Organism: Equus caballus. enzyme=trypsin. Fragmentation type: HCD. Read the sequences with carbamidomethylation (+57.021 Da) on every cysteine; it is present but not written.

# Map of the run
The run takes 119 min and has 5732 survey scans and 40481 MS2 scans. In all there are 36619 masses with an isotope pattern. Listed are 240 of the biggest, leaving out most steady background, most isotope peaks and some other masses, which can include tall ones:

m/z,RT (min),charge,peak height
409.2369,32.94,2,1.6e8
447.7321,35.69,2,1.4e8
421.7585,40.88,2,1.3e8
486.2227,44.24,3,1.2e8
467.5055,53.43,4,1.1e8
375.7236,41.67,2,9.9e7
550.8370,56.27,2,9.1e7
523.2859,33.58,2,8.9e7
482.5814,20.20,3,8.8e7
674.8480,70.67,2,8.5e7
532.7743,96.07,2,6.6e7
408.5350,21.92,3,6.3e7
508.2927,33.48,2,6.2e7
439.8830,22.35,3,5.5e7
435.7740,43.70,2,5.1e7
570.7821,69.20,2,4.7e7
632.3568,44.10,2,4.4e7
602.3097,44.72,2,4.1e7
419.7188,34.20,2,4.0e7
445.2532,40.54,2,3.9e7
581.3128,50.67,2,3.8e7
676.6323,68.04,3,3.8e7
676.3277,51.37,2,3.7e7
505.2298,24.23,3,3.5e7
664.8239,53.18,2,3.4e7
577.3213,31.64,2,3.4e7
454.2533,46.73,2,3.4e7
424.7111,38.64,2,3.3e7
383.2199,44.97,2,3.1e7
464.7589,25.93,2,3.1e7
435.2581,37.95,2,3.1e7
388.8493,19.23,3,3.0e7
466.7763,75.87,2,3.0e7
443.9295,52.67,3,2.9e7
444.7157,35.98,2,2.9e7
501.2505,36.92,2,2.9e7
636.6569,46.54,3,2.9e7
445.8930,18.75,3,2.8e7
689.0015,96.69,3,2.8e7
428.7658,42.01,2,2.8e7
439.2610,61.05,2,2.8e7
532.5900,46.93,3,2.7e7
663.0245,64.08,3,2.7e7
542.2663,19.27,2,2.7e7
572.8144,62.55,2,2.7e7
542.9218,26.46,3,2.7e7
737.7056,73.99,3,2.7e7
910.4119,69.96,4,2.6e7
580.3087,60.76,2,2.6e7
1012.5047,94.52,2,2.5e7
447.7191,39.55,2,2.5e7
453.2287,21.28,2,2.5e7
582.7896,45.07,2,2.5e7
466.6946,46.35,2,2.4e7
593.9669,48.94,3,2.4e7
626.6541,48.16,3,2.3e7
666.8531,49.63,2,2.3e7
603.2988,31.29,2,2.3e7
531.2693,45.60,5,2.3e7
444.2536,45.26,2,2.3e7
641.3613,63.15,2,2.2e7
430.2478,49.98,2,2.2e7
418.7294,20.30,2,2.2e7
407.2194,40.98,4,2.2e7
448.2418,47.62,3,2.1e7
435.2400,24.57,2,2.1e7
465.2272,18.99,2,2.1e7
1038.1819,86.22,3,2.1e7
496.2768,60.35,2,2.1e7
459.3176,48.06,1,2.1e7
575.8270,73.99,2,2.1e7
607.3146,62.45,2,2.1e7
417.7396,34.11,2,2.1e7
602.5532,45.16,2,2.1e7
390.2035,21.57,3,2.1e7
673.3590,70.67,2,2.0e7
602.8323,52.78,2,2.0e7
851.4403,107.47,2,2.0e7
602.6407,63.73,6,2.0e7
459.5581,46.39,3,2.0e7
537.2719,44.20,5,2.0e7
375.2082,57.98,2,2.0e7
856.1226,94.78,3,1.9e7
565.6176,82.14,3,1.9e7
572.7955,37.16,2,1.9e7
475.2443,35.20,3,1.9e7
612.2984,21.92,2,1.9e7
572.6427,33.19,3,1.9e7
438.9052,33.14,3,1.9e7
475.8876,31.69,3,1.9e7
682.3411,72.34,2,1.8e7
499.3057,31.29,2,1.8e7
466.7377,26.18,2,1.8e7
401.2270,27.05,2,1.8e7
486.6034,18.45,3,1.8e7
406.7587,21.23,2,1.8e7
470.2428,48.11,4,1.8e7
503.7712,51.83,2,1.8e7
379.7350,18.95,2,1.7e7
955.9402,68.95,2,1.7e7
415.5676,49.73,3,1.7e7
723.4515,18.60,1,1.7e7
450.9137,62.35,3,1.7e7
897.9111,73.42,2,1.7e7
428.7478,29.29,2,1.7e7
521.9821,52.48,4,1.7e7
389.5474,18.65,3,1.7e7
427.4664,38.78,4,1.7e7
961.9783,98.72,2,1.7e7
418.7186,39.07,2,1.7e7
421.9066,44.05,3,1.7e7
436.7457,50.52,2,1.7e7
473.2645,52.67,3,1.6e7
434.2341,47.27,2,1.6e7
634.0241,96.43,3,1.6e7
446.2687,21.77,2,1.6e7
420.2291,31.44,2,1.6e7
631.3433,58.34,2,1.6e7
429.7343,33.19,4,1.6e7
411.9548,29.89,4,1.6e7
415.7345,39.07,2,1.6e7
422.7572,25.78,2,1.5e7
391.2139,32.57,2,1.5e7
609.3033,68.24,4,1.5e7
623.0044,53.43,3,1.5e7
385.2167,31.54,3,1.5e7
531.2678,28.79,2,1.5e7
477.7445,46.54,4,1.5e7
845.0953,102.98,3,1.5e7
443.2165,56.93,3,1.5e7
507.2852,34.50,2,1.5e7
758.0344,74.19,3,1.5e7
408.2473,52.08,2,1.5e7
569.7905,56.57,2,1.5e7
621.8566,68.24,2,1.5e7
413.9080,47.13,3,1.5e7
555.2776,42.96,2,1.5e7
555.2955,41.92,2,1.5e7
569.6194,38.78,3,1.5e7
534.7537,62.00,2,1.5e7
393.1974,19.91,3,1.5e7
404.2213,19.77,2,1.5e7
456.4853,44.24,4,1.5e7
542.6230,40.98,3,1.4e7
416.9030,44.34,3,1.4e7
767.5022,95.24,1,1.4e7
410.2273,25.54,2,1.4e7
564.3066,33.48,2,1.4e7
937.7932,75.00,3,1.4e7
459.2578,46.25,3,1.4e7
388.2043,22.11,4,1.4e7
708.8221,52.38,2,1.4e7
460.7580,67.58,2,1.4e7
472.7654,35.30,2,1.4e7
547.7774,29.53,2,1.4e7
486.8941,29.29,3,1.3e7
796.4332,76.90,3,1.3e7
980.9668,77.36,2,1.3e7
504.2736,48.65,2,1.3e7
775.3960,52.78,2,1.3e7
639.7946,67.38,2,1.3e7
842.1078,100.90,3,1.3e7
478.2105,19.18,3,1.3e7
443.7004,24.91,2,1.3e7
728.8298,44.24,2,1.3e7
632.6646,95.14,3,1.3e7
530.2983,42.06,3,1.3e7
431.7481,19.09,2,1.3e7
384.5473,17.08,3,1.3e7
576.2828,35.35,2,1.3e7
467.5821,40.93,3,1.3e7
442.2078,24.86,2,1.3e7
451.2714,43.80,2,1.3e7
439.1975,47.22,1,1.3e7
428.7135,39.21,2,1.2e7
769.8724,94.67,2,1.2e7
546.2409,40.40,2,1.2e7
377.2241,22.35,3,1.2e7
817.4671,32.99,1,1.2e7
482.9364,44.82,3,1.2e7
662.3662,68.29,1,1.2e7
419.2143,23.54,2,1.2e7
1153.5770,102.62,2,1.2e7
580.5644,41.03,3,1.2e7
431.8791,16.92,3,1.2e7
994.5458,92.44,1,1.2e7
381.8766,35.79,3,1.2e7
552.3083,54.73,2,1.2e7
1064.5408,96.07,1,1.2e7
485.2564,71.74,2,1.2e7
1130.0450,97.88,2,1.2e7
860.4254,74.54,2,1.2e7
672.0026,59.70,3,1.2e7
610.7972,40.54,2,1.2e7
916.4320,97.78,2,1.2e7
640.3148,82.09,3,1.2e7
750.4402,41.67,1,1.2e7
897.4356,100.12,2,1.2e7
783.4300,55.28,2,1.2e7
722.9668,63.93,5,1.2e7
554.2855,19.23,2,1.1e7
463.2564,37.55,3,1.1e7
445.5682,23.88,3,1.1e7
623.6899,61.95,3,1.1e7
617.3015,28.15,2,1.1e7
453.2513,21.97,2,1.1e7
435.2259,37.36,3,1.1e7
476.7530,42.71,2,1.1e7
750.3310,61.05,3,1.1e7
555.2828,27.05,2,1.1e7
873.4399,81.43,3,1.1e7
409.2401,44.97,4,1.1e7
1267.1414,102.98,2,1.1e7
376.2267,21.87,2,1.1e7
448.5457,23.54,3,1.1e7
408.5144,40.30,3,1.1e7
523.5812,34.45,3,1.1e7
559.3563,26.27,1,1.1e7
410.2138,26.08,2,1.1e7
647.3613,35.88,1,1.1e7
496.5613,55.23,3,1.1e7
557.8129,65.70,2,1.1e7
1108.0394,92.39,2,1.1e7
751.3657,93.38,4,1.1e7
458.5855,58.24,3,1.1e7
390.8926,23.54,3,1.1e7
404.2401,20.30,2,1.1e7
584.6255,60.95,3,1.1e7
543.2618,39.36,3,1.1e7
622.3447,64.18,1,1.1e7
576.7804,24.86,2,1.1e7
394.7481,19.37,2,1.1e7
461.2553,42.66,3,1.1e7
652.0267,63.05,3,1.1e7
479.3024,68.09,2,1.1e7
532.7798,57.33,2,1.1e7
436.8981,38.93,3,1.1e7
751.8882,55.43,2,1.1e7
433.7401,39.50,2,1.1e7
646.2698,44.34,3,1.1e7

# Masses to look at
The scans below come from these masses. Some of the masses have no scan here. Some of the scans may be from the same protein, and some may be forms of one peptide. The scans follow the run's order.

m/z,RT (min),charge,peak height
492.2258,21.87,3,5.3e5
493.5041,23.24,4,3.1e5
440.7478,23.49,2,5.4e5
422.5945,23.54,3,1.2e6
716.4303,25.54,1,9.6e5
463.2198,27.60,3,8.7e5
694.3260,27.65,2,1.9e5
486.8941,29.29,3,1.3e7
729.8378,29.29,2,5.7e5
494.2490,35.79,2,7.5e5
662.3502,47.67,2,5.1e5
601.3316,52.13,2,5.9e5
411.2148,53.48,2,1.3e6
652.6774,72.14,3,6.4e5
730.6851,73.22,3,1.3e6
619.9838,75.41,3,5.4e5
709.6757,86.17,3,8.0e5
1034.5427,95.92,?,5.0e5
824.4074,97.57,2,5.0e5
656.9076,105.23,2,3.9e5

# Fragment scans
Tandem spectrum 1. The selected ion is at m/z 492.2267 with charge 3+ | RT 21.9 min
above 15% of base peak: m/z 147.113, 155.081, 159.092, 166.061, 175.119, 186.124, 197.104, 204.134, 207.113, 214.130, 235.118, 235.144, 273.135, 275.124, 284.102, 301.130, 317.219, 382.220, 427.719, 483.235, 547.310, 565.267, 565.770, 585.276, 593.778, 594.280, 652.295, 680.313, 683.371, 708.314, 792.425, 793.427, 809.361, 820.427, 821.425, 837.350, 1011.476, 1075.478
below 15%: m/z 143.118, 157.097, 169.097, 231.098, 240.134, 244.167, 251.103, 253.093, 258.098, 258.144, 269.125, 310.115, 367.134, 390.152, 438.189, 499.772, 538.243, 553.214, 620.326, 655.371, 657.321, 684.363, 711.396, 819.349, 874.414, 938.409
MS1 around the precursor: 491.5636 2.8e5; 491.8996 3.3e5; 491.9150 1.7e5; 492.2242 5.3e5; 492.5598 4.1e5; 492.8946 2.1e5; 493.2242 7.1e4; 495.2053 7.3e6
Shortlist: {"VYHHDM(ox)ETELGK": "75%"}
Fragment ions: 147.113 is y1 +K | 204.134 is y2 +G | 317.219 is y3 +L | 547.310 is y5 +TE | 938.409 is y8 +DM(ox)E | 1075.478 is y9 +H | 538.243 is y9^2 | 652.295 is b5 | 186.124 is y2-H2O | 874.414 is y8-CH4SO | 1011.476 is y9-CH4SO | 235.144 is a2 | 390.152 is internal HHD | 438.189 is internal YHH | 553.214 is internal YHHD

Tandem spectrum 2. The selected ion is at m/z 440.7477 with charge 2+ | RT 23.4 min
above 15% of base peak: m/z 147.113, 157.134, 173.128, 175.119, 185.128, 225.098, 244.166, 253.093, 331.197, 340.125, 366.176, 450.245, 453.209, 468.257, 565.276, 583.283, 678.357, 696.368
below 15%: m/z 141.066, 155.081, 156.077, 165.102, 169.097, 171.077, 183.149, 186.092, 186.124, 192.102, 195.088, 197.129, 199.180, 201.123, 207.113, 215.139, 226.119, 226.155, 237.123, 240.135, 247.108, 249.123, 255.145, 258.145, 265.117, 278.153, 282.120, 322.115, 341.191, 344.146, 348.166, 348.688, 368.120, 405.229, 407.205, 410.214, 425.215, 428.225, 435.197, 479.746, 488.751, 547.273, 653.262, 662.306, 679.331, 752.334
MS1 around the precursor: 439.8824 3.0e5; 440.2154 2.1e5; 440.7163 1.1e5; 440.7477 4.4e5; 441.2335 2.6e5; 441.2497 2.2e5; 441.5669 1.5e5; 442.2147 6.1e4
Shortlist: {"ALIDHSPK": "99%"}
Source protein: NADH dehydrogenase [ubiquinone] 1 beta subcomplex subunit 5, mitochondrial (NDUFB5, F7CB31)
Fragment ions: 147.113 is y1 +K | 244.166 is y2 +P | 331.197 is y3 +S | 468.257 is y4 +H | 583.283 is y5 +D | 696.368 is y6 +I | 348.688 is y6^2 | 405.229 is y7^2 +L | 185.128 is b2 +AL | 226.155 is y2-H2O | 450.245 is y4-H2O | 226.119 is y4-NH3^2 | 565.276 is y5-H2O | 678.357 is y6-H2O | 157.134 is a2 | 225.098 is internal HS | 253.093 is internal DH | 322.115 is internal DHS-H2O | 340.125 is internal DHS | 366.176 is internal IDH | 453.209 is internal IDHS

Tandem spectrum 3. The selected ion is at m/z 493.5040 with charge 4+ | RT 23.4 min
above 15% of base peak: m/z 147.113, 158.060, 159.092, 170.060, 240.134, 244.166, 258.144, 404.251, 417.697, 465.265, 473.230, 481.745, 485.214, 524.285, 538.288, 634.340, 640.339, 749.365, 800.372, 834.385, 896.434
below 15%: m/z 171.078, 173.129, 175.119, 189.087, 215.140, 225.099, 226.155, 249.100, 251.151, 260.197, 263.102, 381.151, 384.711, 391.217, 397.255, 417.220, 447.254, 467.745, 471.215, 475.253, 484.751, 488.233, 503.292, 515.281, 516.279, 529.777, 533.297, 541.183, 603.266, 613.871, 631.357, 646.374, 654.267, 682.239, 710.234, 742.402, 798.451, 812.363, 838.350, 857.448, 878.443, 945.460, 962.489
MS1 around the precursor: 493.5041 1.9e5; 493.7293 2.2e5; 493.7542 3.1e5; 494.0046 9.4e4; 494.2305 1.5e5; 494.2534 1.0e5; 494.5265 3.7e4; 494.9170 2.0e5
Shortlist: {"KPRHQEGEIFDTEKEK": "99%"}
Source protein: 60S ribosomal protein L6 (A0A9L0TLM5)
Fragment ions: 147.113 is y1 +K | 404.251 is y3 +KE | 533.297 is y4 +E | 634.340 is y5 +T | 749.365 is y6 +D | 896.434 is y7 +F | 226.155 is b2 +KP | 417.220 is b7^2 | 962.489 is b8 +E | 481.745 is b8^2 | 538.288 is b9^2 +I | 258.144 is y2-H2O | 515.281 is y4-H2O | 251.151 is b4-H2O^2 | 945.460 is b8-NH3 | 473.230 is b8-NH3^2 | 529.777 is b9-NH3^2 | 488.233 is internal TEKE

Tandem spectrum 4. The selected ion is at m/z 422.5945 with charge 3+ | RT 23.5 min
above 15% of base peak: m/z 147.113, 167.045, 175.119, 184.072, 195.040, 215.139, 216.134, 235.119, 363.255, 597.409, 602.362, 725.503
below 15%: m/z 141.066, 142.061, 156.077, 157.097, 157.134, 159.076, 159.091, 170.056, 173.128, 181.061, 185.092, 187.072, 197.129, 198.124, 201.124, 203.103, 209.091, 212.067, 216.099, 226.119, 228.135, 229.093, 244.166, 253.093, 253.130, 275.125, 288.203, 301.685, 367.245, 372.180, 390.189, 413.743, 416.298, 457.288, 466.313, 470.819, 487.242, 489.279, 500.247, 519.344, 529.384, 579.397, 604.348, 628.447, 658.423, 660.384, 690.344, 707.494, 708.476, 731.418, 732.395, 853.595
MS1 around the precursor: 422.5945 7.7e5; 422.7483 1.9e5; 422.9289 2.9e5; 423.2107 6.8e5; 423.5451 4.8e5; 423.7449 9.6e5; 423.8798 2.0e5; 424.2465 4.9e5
Shortlist: {"NNPSKPLRVIK": "99%"}
Source protein: WD repeat-containing protein 1 (WDR1, F6Z8W0)
Fragment ions: 147.113 is y1 +K | 628.447 is y5 | 725.503 is y6 +P | 363.255 is y6^2 | 853.595 is y7 +K | 470.819 is y8^2 +S | 519.344 is y9^2 +P | 229.093 is b2 +NN | 708.476 is y6-NH3 | 212.067 is b2-NH3 | 367.245 is internal PLR | 466.313 is internal PLRV | 579.397 is internal PLRVI

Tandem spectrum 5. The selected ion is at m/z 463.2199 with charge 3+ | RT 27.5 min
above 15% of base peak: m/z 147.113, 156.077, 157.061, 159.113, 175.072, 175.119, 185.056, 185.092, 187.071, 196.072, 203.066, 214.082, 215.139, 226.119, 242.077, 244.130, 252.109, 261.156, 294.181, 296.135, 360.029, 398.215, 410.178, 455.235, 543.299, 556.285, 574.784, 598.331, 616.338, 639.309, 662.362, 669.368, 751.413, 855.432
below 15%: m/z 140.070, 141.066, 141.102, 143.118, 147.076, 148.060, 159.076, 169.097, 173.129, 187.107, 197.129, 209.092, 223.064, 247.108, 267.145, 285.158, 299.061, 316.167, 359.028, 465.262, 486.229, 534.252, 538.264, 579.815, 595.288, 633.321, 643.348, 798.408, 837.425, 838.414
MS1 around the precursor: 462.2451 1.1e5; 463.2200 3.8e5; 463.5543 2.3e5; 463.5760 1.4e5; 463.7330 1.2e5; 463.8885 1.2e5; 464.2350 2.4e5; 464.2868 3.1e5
Shortlist: {"DSGSSVGEITGHNK": "99%"}
Source protein: WD repeat-containing protein 1 (WDR1, F6Z8W0)
Fragment ions: 147.113 is y1 +K | 261.156 is y2 +N | 398.215 is y3 +H | 455.235 is y4 +G | 556.285 is y5 +T | 669.368 is y6 +I | 798.408 is y7 +E | 855.432 is y8 +G | 203.066 is b2 +DS | 244.130 is y2-NH3 | 837.425 is y8-H2O | 838.414 is y8-NH3 | 185.056 is b2-H2O | 242.077 is b3-H2O | 175.072 is a2 | 141.066 is internal TG-H2O | 159.076 is internal TG | 159.113 is internal SV-CO | 169.097 is internal SV-H2O | 187.071 is internal GE | 187.107 is internal SV | 197.129 is internal IT-H2O | 215.139 is internal IT | 252.109 is internal HN | 296.135 is internal TGH | 410.178 is internal TGHN

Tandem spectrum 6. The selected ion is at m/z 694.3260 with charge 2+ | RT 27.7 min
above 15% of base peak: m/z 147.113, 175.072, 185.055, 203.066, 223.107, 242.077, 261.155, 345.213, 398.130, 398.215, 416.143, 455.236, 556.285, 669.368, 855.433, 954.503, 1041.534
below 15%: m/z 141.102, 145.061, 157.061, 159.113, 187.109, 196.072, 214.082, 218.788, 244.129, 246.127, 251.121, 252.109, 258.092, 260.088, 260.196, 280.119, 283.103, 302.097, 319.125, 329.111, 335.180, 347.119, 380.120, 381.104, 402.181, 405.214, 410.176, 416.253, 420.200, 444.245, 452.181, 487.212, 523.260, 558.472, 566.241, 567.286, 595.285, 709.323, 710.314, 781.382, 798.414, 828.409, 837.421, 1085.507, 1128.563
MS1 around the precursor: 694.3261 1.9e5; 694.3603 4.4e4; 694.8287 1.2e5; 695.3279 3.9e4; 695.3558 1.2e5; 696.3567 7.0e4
The same neutral mass as scan 5, at another charge and at about the same time. Recurring here: that scan's y1, y2, y3, y4, y5, y6, y7 and y8.
Shortlist: {"DSGSSVGEITGHNK": "99%"}
Source protein: WD repeat-containing protein 1 (WDR1, F6Z8W0)
Fragment ions: 147.113 is y1 +K | 261.155 is y2 +N | 398.215 is y3 +H | 455.236 is y4 +G | 556.285 is y5 +T | 669.368 is y6 +I | 798.414 is y7 +E | 855.433 is y8 +G | 954.503 is y9 +V | 1041.534 is y10 +S | 1128.563 is y11 +S | 203.066 is b2 +DS | 260.088 is b3 +G | 347.119 is b4 +S | 244.129 is y2-NH3 | 781.382 is y7-NH3 | 837.421 is y8-H2O | 185.055 is b2-H2O | 242.077 is b3-H2O | 329.111 is b4-H2O | 416.143 is b5-H2O | 175.072 is a2 | 319.125 is a4 | 145.061 is internal SG | 159.113 is internal SV-CO | 187.109 is internal SV | 252.109 is internal HN | 410.176 is internal TGHN

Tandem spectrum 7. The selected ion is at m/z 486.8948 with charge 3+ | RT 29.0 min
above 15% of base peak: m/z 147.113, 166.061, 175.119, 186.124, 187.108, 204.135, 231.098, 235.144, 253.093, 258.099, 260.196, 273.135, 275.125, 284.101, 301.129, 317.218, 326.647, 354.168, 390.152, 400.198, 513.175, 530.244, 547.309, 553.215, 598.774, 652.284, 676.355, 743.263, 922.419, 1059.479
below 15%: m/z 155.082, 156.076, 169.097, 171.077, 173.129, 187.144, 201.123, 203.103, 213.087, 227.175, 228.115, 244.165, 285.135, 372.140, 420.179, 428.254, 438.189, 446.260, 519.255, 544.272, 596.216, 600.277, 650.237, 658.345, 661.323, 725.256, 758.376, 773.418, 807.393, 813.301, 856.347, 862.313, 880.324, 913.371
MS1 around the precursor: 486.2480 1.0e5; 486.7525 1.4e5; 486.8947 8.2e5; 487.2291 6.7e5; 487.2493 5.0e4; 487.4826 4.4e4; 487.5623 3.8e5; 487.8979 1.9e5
Shortlist: {"VYHHDMETELGK": "75%"}
Fragment ions: 147.113 is y1 +K | 204.135 is y2 +G | 317.218 is y3 +L | 446.260 is y4 +E | 547.309 is y5 +T | 676.355 is y6 +E | 807.393 is y7 +M | 922.419 is y8 +D | 1059.479 is y9 +H | 530.244 is y9^2 | 598.774 is y10^2 +H | 400.198 is b3 +VYH | 652.284 is b5 +HD | 326.647 is b5^2 | 186.124 is y2-H2O | 187.108 is y2-NH3 | 428.254 is y4-H2O | 658.345 is y6-H2O | 235.144 is a2 | 203.103 is internal ET-CO | 213.087 is internal ET-H2O | 231.098 is internal ET | 253.093 is internal HD | 273.135 is internal YH-CO | 275.125 is internal HH | 301.129 is internal YH | 390.152 is internal HHD | 438.189 is internal YHH | 513.175 is internal HDME | 553.215 is internal YHHD

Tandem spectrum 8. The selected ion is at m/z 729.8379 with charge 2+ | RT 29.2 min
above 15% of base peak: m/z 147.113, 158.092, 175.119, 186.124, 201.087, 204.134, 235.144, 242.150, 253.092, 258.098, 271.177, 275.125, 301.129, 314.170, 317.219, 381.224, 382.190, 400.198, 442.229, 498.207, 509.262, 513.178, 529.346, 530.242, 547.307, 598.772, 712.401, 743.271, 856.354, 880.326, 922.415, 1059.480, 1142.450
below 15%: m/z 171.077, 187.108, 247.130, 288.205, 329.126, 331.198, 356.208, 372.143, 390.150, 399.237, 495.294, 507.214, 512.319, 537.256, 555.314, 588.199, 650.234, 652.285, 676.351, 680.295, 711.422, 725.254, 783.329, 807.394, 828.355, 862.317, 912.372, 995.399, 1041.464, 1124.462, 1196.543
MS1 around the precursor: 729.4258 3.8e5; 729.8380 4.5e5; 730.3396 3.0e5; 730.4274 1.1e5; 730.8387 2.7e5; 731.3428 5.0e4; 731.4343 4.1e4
Shortlist: {"VYHHDMETELGK": "75%"}
Fragment ions: 147.113 is y1 +K | 204.134 is y2 +G | 317.219 is y3 +L | 547.307 is y5 +TE | 676.351 is y6 +E | 807.394 is y7 +M | 922.415 is y8 +D | 1059.480 is y9 +H | 530.242 is y9^2 | 1196.543 is y10 +H | 598.772 is y10^2 | 400.198 is b3 +VYH | 537.256 is b4 +H | 652.285 is b5 +D | 783.329 is b6 +M | 912.372 is b7 +E | 507.214 is b8^2 +T | 1142.450 is b9 +E | 186.124 is y2-H2O | 187.108 is y2-NH3 | 1041.464 is y9-H2O | 382.190 is b3-H2O | 995.399 is b8-H2O | 498.207 is b8-H2O^2 | 235.144 is a2 | 509.262 is a4 | 247.130 is internal HH-CO | 253.092 is internal HD | 275.125 is internal HH | 301.129 is internal YH | 390.150 is internal HHD | 513.178 is internal HDME

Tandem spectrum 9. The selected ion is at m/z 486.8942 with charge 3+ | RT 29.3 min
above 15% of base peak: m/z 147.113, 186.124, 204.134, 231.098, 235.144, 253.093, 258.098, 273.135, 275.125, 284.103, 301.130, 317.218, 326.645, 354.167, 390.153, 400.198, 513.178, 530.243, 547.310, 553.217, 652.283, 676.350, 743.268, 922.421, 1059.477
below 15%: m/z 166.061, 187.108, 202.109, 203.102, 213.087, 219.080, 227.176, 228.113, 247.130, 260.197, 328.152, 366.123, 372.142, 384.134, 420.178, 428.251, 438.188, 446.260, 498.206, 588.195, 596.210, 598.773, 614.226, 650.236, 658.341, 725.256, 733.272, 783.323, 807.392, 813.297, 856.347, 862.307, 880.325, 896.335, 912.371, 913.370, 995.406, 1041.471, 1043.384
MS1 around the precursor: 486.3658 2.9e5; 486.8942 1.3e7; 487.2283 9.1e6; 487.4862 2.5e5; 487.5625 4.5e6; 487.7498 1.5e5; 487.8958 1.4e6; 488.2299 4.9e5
Shortlist: {"VYHHDMETELGK": "75%"}
Fragment ions: 147.113 is y1 +K | 204.134 is y2 +G | 317.218 is y3 +L | 446.260 is y4 +E | 547.310 is y5 +T | 676.350 is y6 +E | 807.392 is y7 +M | 922.421 is y8 +D | 1059.477 is y9 +H | 530.243 is y9^2 | 598.773 is y10^2 +H | 400.198 is b3 +VYH | 652.283 is b5 +HD | 326.645 is b5^2 | 783.323 is b6 +M | 912.371 is b7 +E | 186.124 is y2-H2O | 187.108 is y2-NH3 | 428.251 is y4-H2O | 658.341 is y6-H2O | 1041.471 is y9-H2O | 995.406 is b8-H2O | 498.206 is b8-H2O^2 | 235.144 is a2 | 203.102 is internal ET-CO | 213.087 is internal ET-H2O | 231.098 is internal ET | 247.130 is internal HH-CO | 253.093 is internal HD | 273.135 is internal YH-CO | 275.125 is internal HH | 301.130 is internal YH | 384.134 is internal HDM | 390.153 is internal HHD | 438.188 is internal YHH | 513.178 is internal HDME | 553.217 is internal YHHD | 913.370 is b7 iso1

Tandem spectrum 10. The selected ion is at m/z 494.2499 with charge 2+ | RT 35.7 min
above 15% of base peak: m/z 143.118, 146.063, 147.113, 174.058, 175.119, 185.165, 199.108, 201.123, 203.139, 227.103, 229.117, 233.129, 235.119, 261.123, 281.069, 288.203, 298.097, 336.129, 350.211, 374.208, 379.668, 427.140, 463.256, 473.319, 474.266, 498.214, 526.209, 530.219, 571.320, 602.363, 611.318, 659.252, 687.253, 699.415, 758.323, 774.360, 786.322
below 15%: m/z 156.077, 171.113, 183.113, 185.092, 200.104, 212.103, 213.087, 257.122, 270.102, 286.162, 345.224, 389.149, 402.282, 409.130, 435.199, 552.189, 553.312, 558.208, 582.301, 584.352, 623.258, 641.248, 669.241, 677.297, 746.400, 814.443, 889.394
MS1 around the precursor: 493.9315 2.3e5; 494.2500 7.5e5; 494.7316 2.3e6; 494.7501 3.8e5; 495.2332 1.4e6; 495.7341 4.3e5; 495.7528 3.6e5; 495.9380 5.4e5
Shortlist: {"(ac)-MDPEAVRK": "99%"}
Source protein: Phosphoacetylglucosamine mutase (PGM3, A0A9L0T763)
Fragment ions: 147.113 is y1 +K | 402.282 is y3 +VR | 473.319 is y4 +A | 602.363 is y5 +E | 699.415 is y6 +P | 350.211 is y6^2 | 814.443 is y7 +D | 174.058 is b1 +(ac)-M | 584.352 is y5-H2O | 146.063 is a1 | 553.312 is internal PEAVR

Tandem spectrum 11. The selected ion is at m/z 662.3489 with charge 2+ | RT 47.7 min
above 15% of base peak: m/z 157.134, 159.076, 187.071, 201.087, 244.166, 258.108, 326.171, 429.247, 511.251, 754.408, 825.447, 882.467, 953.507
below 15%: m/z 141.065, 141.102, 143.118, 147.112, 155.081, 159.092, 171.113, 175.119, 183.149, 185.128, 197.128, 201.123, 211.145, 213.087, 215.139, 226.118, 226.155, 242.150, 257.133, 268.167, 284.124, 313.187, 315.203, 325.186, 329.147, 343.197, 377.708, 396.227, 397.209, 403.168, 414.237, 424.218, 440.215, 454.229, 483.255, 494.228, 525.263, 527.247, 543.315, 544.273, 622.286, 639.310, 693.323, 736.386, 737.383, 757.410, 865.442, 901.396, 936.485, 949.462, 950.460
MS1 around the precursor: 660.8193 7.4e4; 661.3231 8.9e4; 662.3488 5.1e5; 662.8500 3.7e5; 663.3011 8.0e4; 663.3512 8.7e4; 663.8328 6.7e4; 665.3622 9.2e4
Shortlist: {"GEALAGAPLDNAPK": "99%"}
Source protein: Large ribosomal subunit protein bL12m (MRPL12, F6XAD7)
Fragment ions: 147.112 is y1 +K | 244.166 is y2 +P | 315.203 is y3 +A | 429.247 is y4 +N | 544.273 is y5 +D | 754.408 is y7 +PL | 377.708 is y7^2 | 825.447 is y8 +A | 882.467 is y9 +G | 953.507 is y10 +A | 187.071 is b2 +GE | 258.108 is b3 +A | 226.155 is y2-H2O | 527.247 is y5-NH3 | 737.383 is y7-NH3 | 865.442 is y9-NH3 | 936.485 is y10-NH3 | 424.218 is b5-H2O | 159.076 is a2 | 157.134 is internal AL-CO | 183.149 is internal PL-CO | 185.128 is internal AL | 201.087 is internal EA | 211.145 is internal PL | 226.118 is internal GAP | 242.150 is internal LAG | 313.187 is internal ALAG | 326.171 is internal PLD | 397.209 is internal APLD | 440.215 is internal PLDN | 511.251 is internal PLDNA

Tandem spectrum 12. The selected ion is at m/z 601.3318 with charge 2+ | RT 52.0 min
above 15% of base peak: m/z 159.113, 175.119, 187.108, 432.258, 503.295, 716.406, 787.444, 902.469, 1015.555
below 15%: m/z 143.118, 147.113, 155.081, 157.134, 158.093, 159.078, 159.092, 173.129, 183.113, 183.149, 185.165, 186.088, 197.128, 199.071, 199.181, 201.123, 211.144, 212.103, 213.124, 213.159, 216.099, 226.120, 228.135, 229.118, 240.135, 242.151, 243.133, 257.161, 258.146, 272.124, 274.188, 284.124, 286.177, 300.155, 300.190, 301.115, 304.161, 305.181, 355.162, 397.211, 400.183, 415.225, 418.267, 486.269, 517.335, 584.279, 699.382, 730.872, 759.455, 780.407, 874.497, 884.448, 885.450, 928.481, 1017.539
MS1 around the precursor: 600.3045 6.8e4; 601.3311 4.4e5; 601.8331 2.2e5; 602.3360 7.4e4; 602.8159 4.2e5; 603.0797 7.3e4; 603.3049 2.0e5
Shortlist: {"SVLDANVAGTVR": "99%"}
Source protein: Estradiol 17-beta-dehydrogenase (HSD17B1, A0A5K1UDC8)
Fragment ions: 175.119 is y1 +R | 274.188 is y2 +V | 432.258 is y4 +GT | 503.295 is y5 +A | 716.406 is y7 +NV | 787.444 is y8 +A | 902.469 is y9 +D | 1015.555 is y10 +L | 187.108 is b2 +SV | 300.190 is b3 +L | 415.225 is b4 +D | 928.481 is b10 | 158.093 is y1-NH3 | 257.161 is y2-NH3 | 486.269 is y5-NH3 | 699.382 is y7-NH3 | 885.450 is y9-NH3 | 397.211 is b4-H2O | 159.113 is a2 | 159.078 is internal GT | 173.129 is internal TV-CO | 183.113 is internal TV-H2O | 185.165 is internal VL-CO | 186.088 is internal AN | 201.123 is internal TV | 213.159 is internal VL | 228.135 is internal VAG | 229.118 is internal LD | 240.135 is internal GTV-H2O | 258.146 is internal GTV | 300.155 is internal LDA | 301.115 is internal DAN | 400.183 is internal DANV

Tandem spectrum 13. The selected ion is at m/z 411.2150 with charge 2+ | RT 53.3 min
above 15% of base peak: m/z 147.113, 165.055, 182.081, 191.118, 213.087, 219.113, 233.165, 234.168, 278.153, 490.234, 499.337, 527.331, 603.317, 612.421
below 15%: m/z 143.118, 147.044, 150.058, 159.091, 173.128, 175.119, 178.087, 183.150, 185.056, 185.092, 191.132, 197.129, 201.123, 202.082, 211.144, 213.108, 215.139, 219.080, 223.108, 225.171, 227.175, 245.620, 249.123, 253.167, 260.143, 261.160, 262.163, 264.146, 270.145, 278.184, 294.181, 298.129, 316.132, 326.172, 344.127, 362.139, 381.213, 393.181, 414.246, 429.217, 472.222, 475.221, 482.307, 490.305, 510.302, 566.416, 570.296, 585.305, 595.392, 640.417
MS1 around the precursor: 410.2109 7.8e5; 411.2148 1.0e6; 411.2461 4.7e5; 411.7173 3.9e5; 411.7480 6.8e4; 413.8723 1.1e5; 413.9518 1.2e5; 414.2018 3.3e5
Shortlist: {"AFLPDMK": "98%"}
Source protein: Estradiol 17-beta-dehydrogenase (HSD17B1, A0A5K1UDC8)
Fragment ions: 147.113 is y1 +K | 278.153 is y2 +M | 393.181 is y3 +D | 490.234 is y4 +P | 245.620 is y4^2 | 603.317 is y5 +L | 219.113 is b2 +AF | 260.143 is y2-H2O | 472.222 is y4-H2O | 585.305 is y5-H2O | 191.118 is a2 | 183.150 is internal LP-CO | 185.092 is internal PD-CO | 211.144 is internal LP | 213.087 is internal PD | 233.165 is internal FL-CO | 261.160 is internal FL | 326.172 is internal LPD | 344.127 is internal PDM

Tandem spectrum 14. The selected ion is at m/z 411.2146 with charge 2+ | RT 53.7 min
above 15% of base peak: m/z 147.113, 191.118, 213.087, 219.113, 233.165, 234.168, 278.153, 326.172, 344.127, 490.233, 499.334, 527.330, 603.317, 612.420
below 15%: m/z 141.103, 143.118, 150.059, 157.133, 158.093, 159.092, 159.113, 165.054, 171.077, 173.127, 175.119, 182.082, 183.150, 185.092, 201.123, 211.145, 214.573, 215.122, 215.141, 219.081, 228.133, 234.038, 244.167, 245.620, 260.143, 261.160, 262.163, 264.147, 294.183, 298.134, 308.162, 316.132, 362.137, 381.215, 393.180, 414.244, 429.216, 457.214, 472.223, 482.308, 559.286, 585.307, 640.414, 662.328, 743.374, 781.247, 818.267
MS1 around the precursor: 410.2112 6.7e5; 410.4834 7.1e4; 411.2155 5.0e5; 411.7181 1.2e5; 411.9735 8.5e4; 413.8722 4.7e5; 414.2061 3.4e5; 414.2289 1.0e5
Same precursor as scan 13 and at about the same time. Recurring here: that scan's b2, y1, y2, y3, y4, y4^2 and y5.
Shortlist: {"AFLPDMK": "98%"}
Source protein: Estradiol 17-beta-dehydrogenase (HSD17B1, A0A5K1UDC8)
Fragment ions: 147.113 is y1 +K | 278.153 is y2 +M | 393.180 is y3 +D | 490.233 is y4 +P | 245.620 is y4^2 | 603.317 is y5 +L | 219.113 is b2 +AF | 260.143 is y2-H2O | 472.223 is y4-H2O | 585.307 is y5-H2O | 191.118 is a2 | 183.150 is internal LP-CO | 185.092 is internal PD-CO | 211.145 is internal LP | 213.087 is internal PD | 233.165 is internal FL-CO | 261.160 is internal FL | 326.172 is internal LPD | 344.127 is internal PDM | 457.214 is internal LPDM

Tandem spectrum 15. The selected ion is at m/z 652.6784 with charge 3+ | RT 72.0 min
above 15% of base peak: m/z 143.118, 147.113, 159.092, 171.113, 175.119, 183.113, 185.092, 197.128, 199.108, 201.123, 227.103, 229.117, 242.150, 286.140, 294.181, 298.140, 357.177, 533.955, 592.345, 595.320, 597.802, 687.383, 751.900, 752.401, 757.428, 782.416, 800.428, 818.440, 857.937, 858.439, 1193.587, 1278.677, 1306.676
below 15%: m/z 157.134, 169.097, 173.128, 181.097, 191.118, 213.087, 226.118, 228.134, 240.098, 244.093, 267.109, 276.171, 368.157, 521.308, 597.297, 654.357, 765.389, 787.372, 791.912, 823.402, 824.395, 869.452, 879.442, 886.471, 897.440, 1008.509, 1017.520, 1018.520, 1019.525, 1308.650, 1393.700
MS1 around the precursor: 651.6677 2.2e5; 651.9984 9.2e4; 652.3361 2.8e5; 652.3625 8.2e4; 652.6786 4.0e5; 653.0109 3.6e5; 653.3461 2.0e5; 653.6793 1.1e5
Shortlist: {"AGLDPEALSRQPEAGGIFK": "99%"}
Source protein: Regucalcin (RGN, A0A9L0TQU8)
Fragment ions: 147.113 is y1 +K | 294.181 is y2 +F | 521.308 is y5 +GGI | 592.345 is y6 +A | 818.440 is y8 +PE | 595.320 is y11^2 +SRQ | 687.383 is y13^2 +AL | 751.900 is y14^2 +E | 800.428 is y15^2 +P | 857.937 is y16^2 +D | 242.150 is b3 +AGL | 357.177 is b4 +D | 276.171 is y2-H2O | 791.912 is y15-NH3^2 | 228.134 is internal GGI | 286.140 is internal GLD | 298.140 is internal PEA | 654.357 is internal PEALSR | 752.401 is y14^2 iso1 | 858.439 is y16^2 iso1

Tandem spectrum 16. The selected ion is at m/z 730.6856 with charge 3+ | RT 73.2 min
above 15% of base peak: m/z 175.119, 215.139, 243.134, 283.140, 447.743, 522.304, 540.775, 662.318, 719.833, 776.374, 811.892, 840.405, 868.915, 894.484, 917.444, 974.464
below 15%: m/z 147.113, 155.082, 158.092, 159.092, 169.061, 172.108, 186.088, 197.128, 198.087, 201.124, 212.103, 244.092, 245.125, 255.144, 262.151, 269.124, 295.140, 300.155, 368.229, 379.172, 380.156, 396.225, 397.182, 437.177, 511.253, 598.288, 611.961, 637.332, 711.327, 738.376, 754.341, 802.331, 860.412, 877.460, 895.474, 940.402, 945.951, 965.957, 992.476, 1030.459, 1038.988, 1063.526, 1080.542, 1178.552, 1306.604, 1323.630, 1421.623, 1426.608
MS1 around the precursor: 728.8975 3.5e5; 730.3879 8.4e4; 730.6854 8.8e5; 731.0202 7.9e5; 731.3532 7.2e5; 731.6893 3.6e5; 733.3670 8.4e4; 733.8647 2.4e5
Shortlist: {"LEGGPGGALDGADADTRDLFSR": "99%"}
Source protein: Estradiol 17-beta-dehydrogenase (HSD17B1, A0A5K1UDC8)
Fragment ions: 175.119 is y1 +R | 262.151 is y2 +S | 522.304 is y4 +LF | 637.332 is y5 +D | 894.484 is y7 +TR | 447.743 is y7^2 | 1080.542 is y9 +AD | 540.775 is y9^2 | 598.288 is y10^2 +D | 1323.630 is y12 +GA | 662.318 is y12^2 | 719.833 is y13^2 +D | 776.374 is y14^2 +L | 811.892 is y15^2 +A | 840.405 is y16^2 +G | 868.915 is y17^2 +G | 917.444 is y18^2 +P | 945.951 is y19^2 +G | 974.464 is y20^2 +G | 1038.988 is y21^2 +E | 243.134 is b2 +LE | 300.155 is b3 +G | 511.253 is b6 +GPG | 158.092 is y1-NH3 | 245.125 is y2-NH3 | 877.460 is y7-NH3 | 992.476 is y8-NH3 | 1063.526 is y9-NH3 | 1178.552 is y10-NH3 | 1306.604 is y12-NH3 | 1421.623 is y13-NH3 | 965.957 is y20-NH3^2 | 215.139 is a2 | 155.082 is internal GP | 186.088 is internal GGA | 212.103 is internal GGP | 244.092 is internal EGG | 269.124 is internal GGPG | 283.140 is internal PGGA | 396.225 is internal PGGAL

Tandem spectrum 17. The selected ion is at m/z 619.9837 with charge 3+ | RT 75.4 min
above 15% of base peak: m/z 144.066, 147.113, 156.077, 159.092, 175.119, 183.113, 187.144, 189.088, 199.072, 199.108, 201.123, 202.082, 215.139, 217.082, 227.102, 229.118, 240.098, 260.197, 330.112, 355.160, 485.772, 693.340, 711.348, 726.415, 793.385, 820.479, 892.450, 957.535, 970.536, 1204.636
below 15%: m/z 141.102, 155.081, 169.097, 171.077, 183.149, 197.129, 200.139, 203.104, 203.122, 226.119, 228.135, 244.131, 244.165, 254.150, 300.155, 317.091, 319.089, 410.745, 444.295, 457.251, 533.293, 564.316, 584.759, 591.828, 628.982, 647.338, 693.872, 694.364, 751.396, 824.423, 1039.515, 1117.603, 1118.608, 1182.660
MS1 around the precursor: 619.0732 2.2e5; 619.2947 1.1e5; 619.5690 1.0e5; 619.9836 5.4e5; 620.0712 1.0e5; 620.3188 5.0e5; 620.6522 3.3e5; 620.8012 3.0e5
Shortlist: {"IDAPEQSFPFHESILK": "99%"}
Source protein: Thymopoietin (TMPO, A0A5F5PV98)
Fragment ions: 147.113 is y1 +K | 260.197 is y2 +L | 187.144 is y3^2 +I | 726.415 is y6 +HES | 970.536 is y8 +PF | 485.772 is y8^2 | 1117.603 is y9 +F | 1204.636 is y10 +S | 229.118 is b2 +ID | 300.155 is b3 +A | 201.123 is a2 | 355.160 is internal PEQ | 711.348 is internal PFHESI | 1118.608 is y9 iso1

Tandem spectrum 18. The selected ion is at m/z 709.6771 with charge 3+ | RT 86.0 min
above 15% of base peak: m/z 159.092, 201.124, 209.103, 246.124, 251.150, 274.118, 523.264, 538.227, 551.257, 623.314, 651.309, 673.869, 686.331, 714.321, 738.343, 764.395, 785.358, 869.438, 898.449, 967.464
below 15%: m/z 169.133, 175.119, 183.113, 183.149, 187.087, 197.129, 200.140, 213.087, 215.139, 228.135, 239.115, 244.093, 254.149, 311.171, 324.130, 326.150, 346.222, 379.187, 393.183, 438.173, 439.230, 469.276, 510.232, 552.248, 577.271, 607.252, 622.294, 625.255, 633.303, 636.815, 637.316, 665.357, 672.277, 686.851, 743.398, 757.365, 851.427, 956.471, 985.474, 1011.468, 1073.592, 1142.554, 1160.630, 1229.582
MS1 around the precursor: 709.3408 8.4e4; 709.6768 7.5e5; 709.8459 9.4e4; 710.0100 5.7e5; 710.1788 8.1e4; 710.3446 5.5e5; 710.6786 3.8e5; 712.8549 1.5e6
Shortlist: {"AHDGGIYAISWSPDSTHLLS": "99%"}
Source protein: WD repeat-containing protein 1 (WDR1, F6Z8W0)
Fragment ions: 469.276 is y4 | 869.438 is y8 | 956.471 is y9 +S | 1142.554 is y10 +W | 1229.582 is y11 +S | 209.103 is b2 +AH | 324.130 is b3 +D | 438.173 is b5 +GG | 551.257 is b6 +I | 714.321 is b7 +Y | 785.358 is b8 +A | 393.183 is b8^2 | 898.449 is b9 +I | 985.474 is b10 +S | 201.124 is y2-H2O | 851.427 is y8-H2O | 967.464 is b10-H2O | 577.271 is b11-H2O^2 | 523.264 is a6 | 757.365 is a8 | 213.087 is internal PD | 228.135 is internal GGI | 239.115 is internal TH | 246.124 is internal SW-CO | 251.150 is internal HL | 274.118 is internal SW | 439.230 is internal STHL | 538.227 is internal PDSTH | 651.309 is internal PDSTHL | 159.092 is imm. W

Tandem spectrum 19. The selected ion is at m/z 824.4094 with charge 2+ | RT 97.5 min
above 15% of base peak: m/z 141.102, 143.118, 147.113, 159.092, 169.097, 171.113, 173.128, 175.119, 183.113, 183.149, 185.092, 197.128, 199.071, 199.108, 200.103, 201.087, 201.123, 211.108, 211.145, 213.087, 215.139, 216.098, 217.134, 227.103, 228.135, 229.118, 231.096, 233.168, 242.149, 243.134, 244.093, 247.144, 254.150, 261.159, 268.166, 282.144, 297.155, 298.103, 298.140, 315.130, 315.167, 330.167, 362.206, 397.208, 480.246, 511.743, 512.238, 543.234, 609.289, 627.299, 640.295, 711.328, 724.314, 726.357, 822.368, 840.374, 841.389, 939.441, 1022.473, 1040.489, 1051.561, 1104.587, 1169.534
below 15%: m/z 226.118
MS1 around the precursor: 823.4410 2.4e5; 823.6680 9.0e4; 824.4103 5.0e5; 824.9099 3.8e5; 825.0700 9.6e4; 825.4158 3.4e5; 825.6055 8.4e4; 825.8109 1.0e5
Shortlist: {"EVAQDPEAVTEVFLT": "99%"}
Source protein: Estradiol 17-beta-dehydrogenase (HSD17B1, A0A5K1UDC8)
Fragment ions: 229.118 is b2 +EV | 640.295 is b6 | 840.374 is b8 +EA | 939.441 is b9 +V | 1040.489 is b10 +T | 1169.534 is b11 +E | 215.139 is y2-H2O | 362.206 is y3-H2O | 211.108 is b2-H2O | 282.144 is b3-H2O | 822.368 is b8-H2O | 1022.473 is b10-H2O | 201.123 is a2 | 298.140 is internal PEA | 315.130 is internal AQD | 330.167 is internal VTE | 397.208 is internal PEAV | 627.299 is internal PEAVTE

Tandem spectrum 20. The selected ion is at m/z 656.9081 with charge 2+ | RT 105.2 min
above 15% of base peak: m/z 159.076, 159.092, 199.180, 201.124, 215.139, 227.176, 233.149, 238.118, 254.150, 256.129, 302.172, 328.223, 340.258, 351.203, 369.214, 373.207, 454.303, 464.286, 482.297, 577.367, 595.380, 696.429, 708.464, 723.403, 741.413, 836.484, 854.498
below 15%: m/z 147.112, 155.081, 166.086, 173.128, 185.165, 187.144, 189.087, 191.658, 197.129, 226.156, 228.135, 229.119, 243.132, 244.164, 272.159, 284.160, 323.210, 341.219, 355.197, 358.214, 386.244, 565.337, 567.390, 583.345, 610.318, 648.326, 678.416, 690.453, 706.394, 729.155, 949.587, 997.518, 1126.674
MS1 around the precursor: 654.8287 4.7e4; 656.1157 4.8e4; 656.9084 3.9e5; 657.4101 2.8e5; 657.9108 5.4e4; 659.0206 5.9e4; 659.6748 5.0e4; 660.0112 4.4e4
Shortlist: {"ASITPGTILIILT": "99%"}
Source protein: 60S ribosomal protein L6 (A0A9L0TLM5)
Fragment ions: 233.149 is y2 +LT | 159.076 is b2 +AS | 272.159 is b3 +I | 373.207 is b4 +T | 741.413 is b8 | 854.498 is b9 +L | 215.139 is y2-H2O | 328.223 is y3-H2O | 254.150 is b3-H2O | 355.197 is b4-H2O | 610.318 is b7-H2O | 723.403 is b8-H2O | 836.484 is b9-H2O | 244.164 is a3 | 238.118 is internal TPG-H2O | 256.129 is internal TPG | 284.160 is internal SIT-H2O | 302.172 is internal SIT | 340.258 is internal ILI | 369.214 is internal ITPG | 482.297 is internal PGTIL | 595.380 is internal PGTILI

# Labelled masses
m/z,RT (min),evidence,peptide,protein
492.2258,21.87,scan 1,VYHHDM(ox)ETELGK (uncertain),-
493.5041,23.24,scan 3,KPRHQEGEIFDTEKEK,60S ribosomal protein L6 (A0A9L0TLM5)
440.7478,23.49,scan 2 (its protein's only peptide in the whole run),ALIDHSPK,NDUFB5 (rests on one peptide)
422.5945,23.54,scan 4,NNPSKPLRVIK,WDR1
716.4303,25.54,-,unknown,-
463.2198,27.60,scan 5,DSGSSVGEITGHNK,WDR1
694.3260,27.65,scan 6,DSGSSVGEITGHNK,WDR1
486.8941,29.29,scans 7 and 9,VYHHDMETELGK (uncertain),-
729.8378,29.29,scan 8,VYHHDMETELGK (uncertain),-
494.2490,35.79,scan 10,(ac)-MDPEAVRK,PGM3
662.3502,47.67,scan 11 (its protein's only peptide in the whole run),GEALAGAPLDNAPK,MRPL12 (rests on one peptide)
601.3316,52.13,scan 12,SVLDANVAGTVR,HSD17B1
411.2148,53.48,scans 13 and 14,AFLPDMK,HSD17B1
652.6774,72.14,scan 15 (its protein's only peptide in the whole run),AGLDPEALSRQPEAGGIFK,RGN (rests on one peptide)
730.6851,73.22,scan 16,LEGGPGGALDGADADTRDLFSR,HSD17B1
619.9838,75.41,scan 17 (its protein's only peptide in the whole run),IDAPEQSFPFHESILK,TMPO (rests on one peptide)
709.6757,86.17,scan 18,AHDGGIYAISWSPDSTHLLS,WDR1
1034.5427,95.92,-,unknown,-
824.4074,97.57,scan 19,EVAQDPEAVTEVFLT,HSD17B1
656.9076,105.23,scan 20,ASITPGTILIILT,60S ribosomal protein L6 (A0A9L0TLM5)

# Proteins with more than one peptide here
- Scans 3 and 20: 2 peptides of 60S ribosomal protein L6 (A0A9L0TLM5). These scans cover residues 173-185 and 255-270 of its 319 residues.
- Scans 4, 5, 6 and 18: 3 peptides of WD repeat-containing protein 1 (WDR1, F6Z8W0). These scans cover residues 134-147, 232-251 and 307-317 of its 606 residues.
- Scans 12, 13, 14, 16 and 19: 4 peptides of Estradiol 17-beta-dehydrogenase (HSD17B1, A0A5K1UDC8). These scans cover residues 110-121, 125-131, 197-218 and 229-243 of its 318 residues.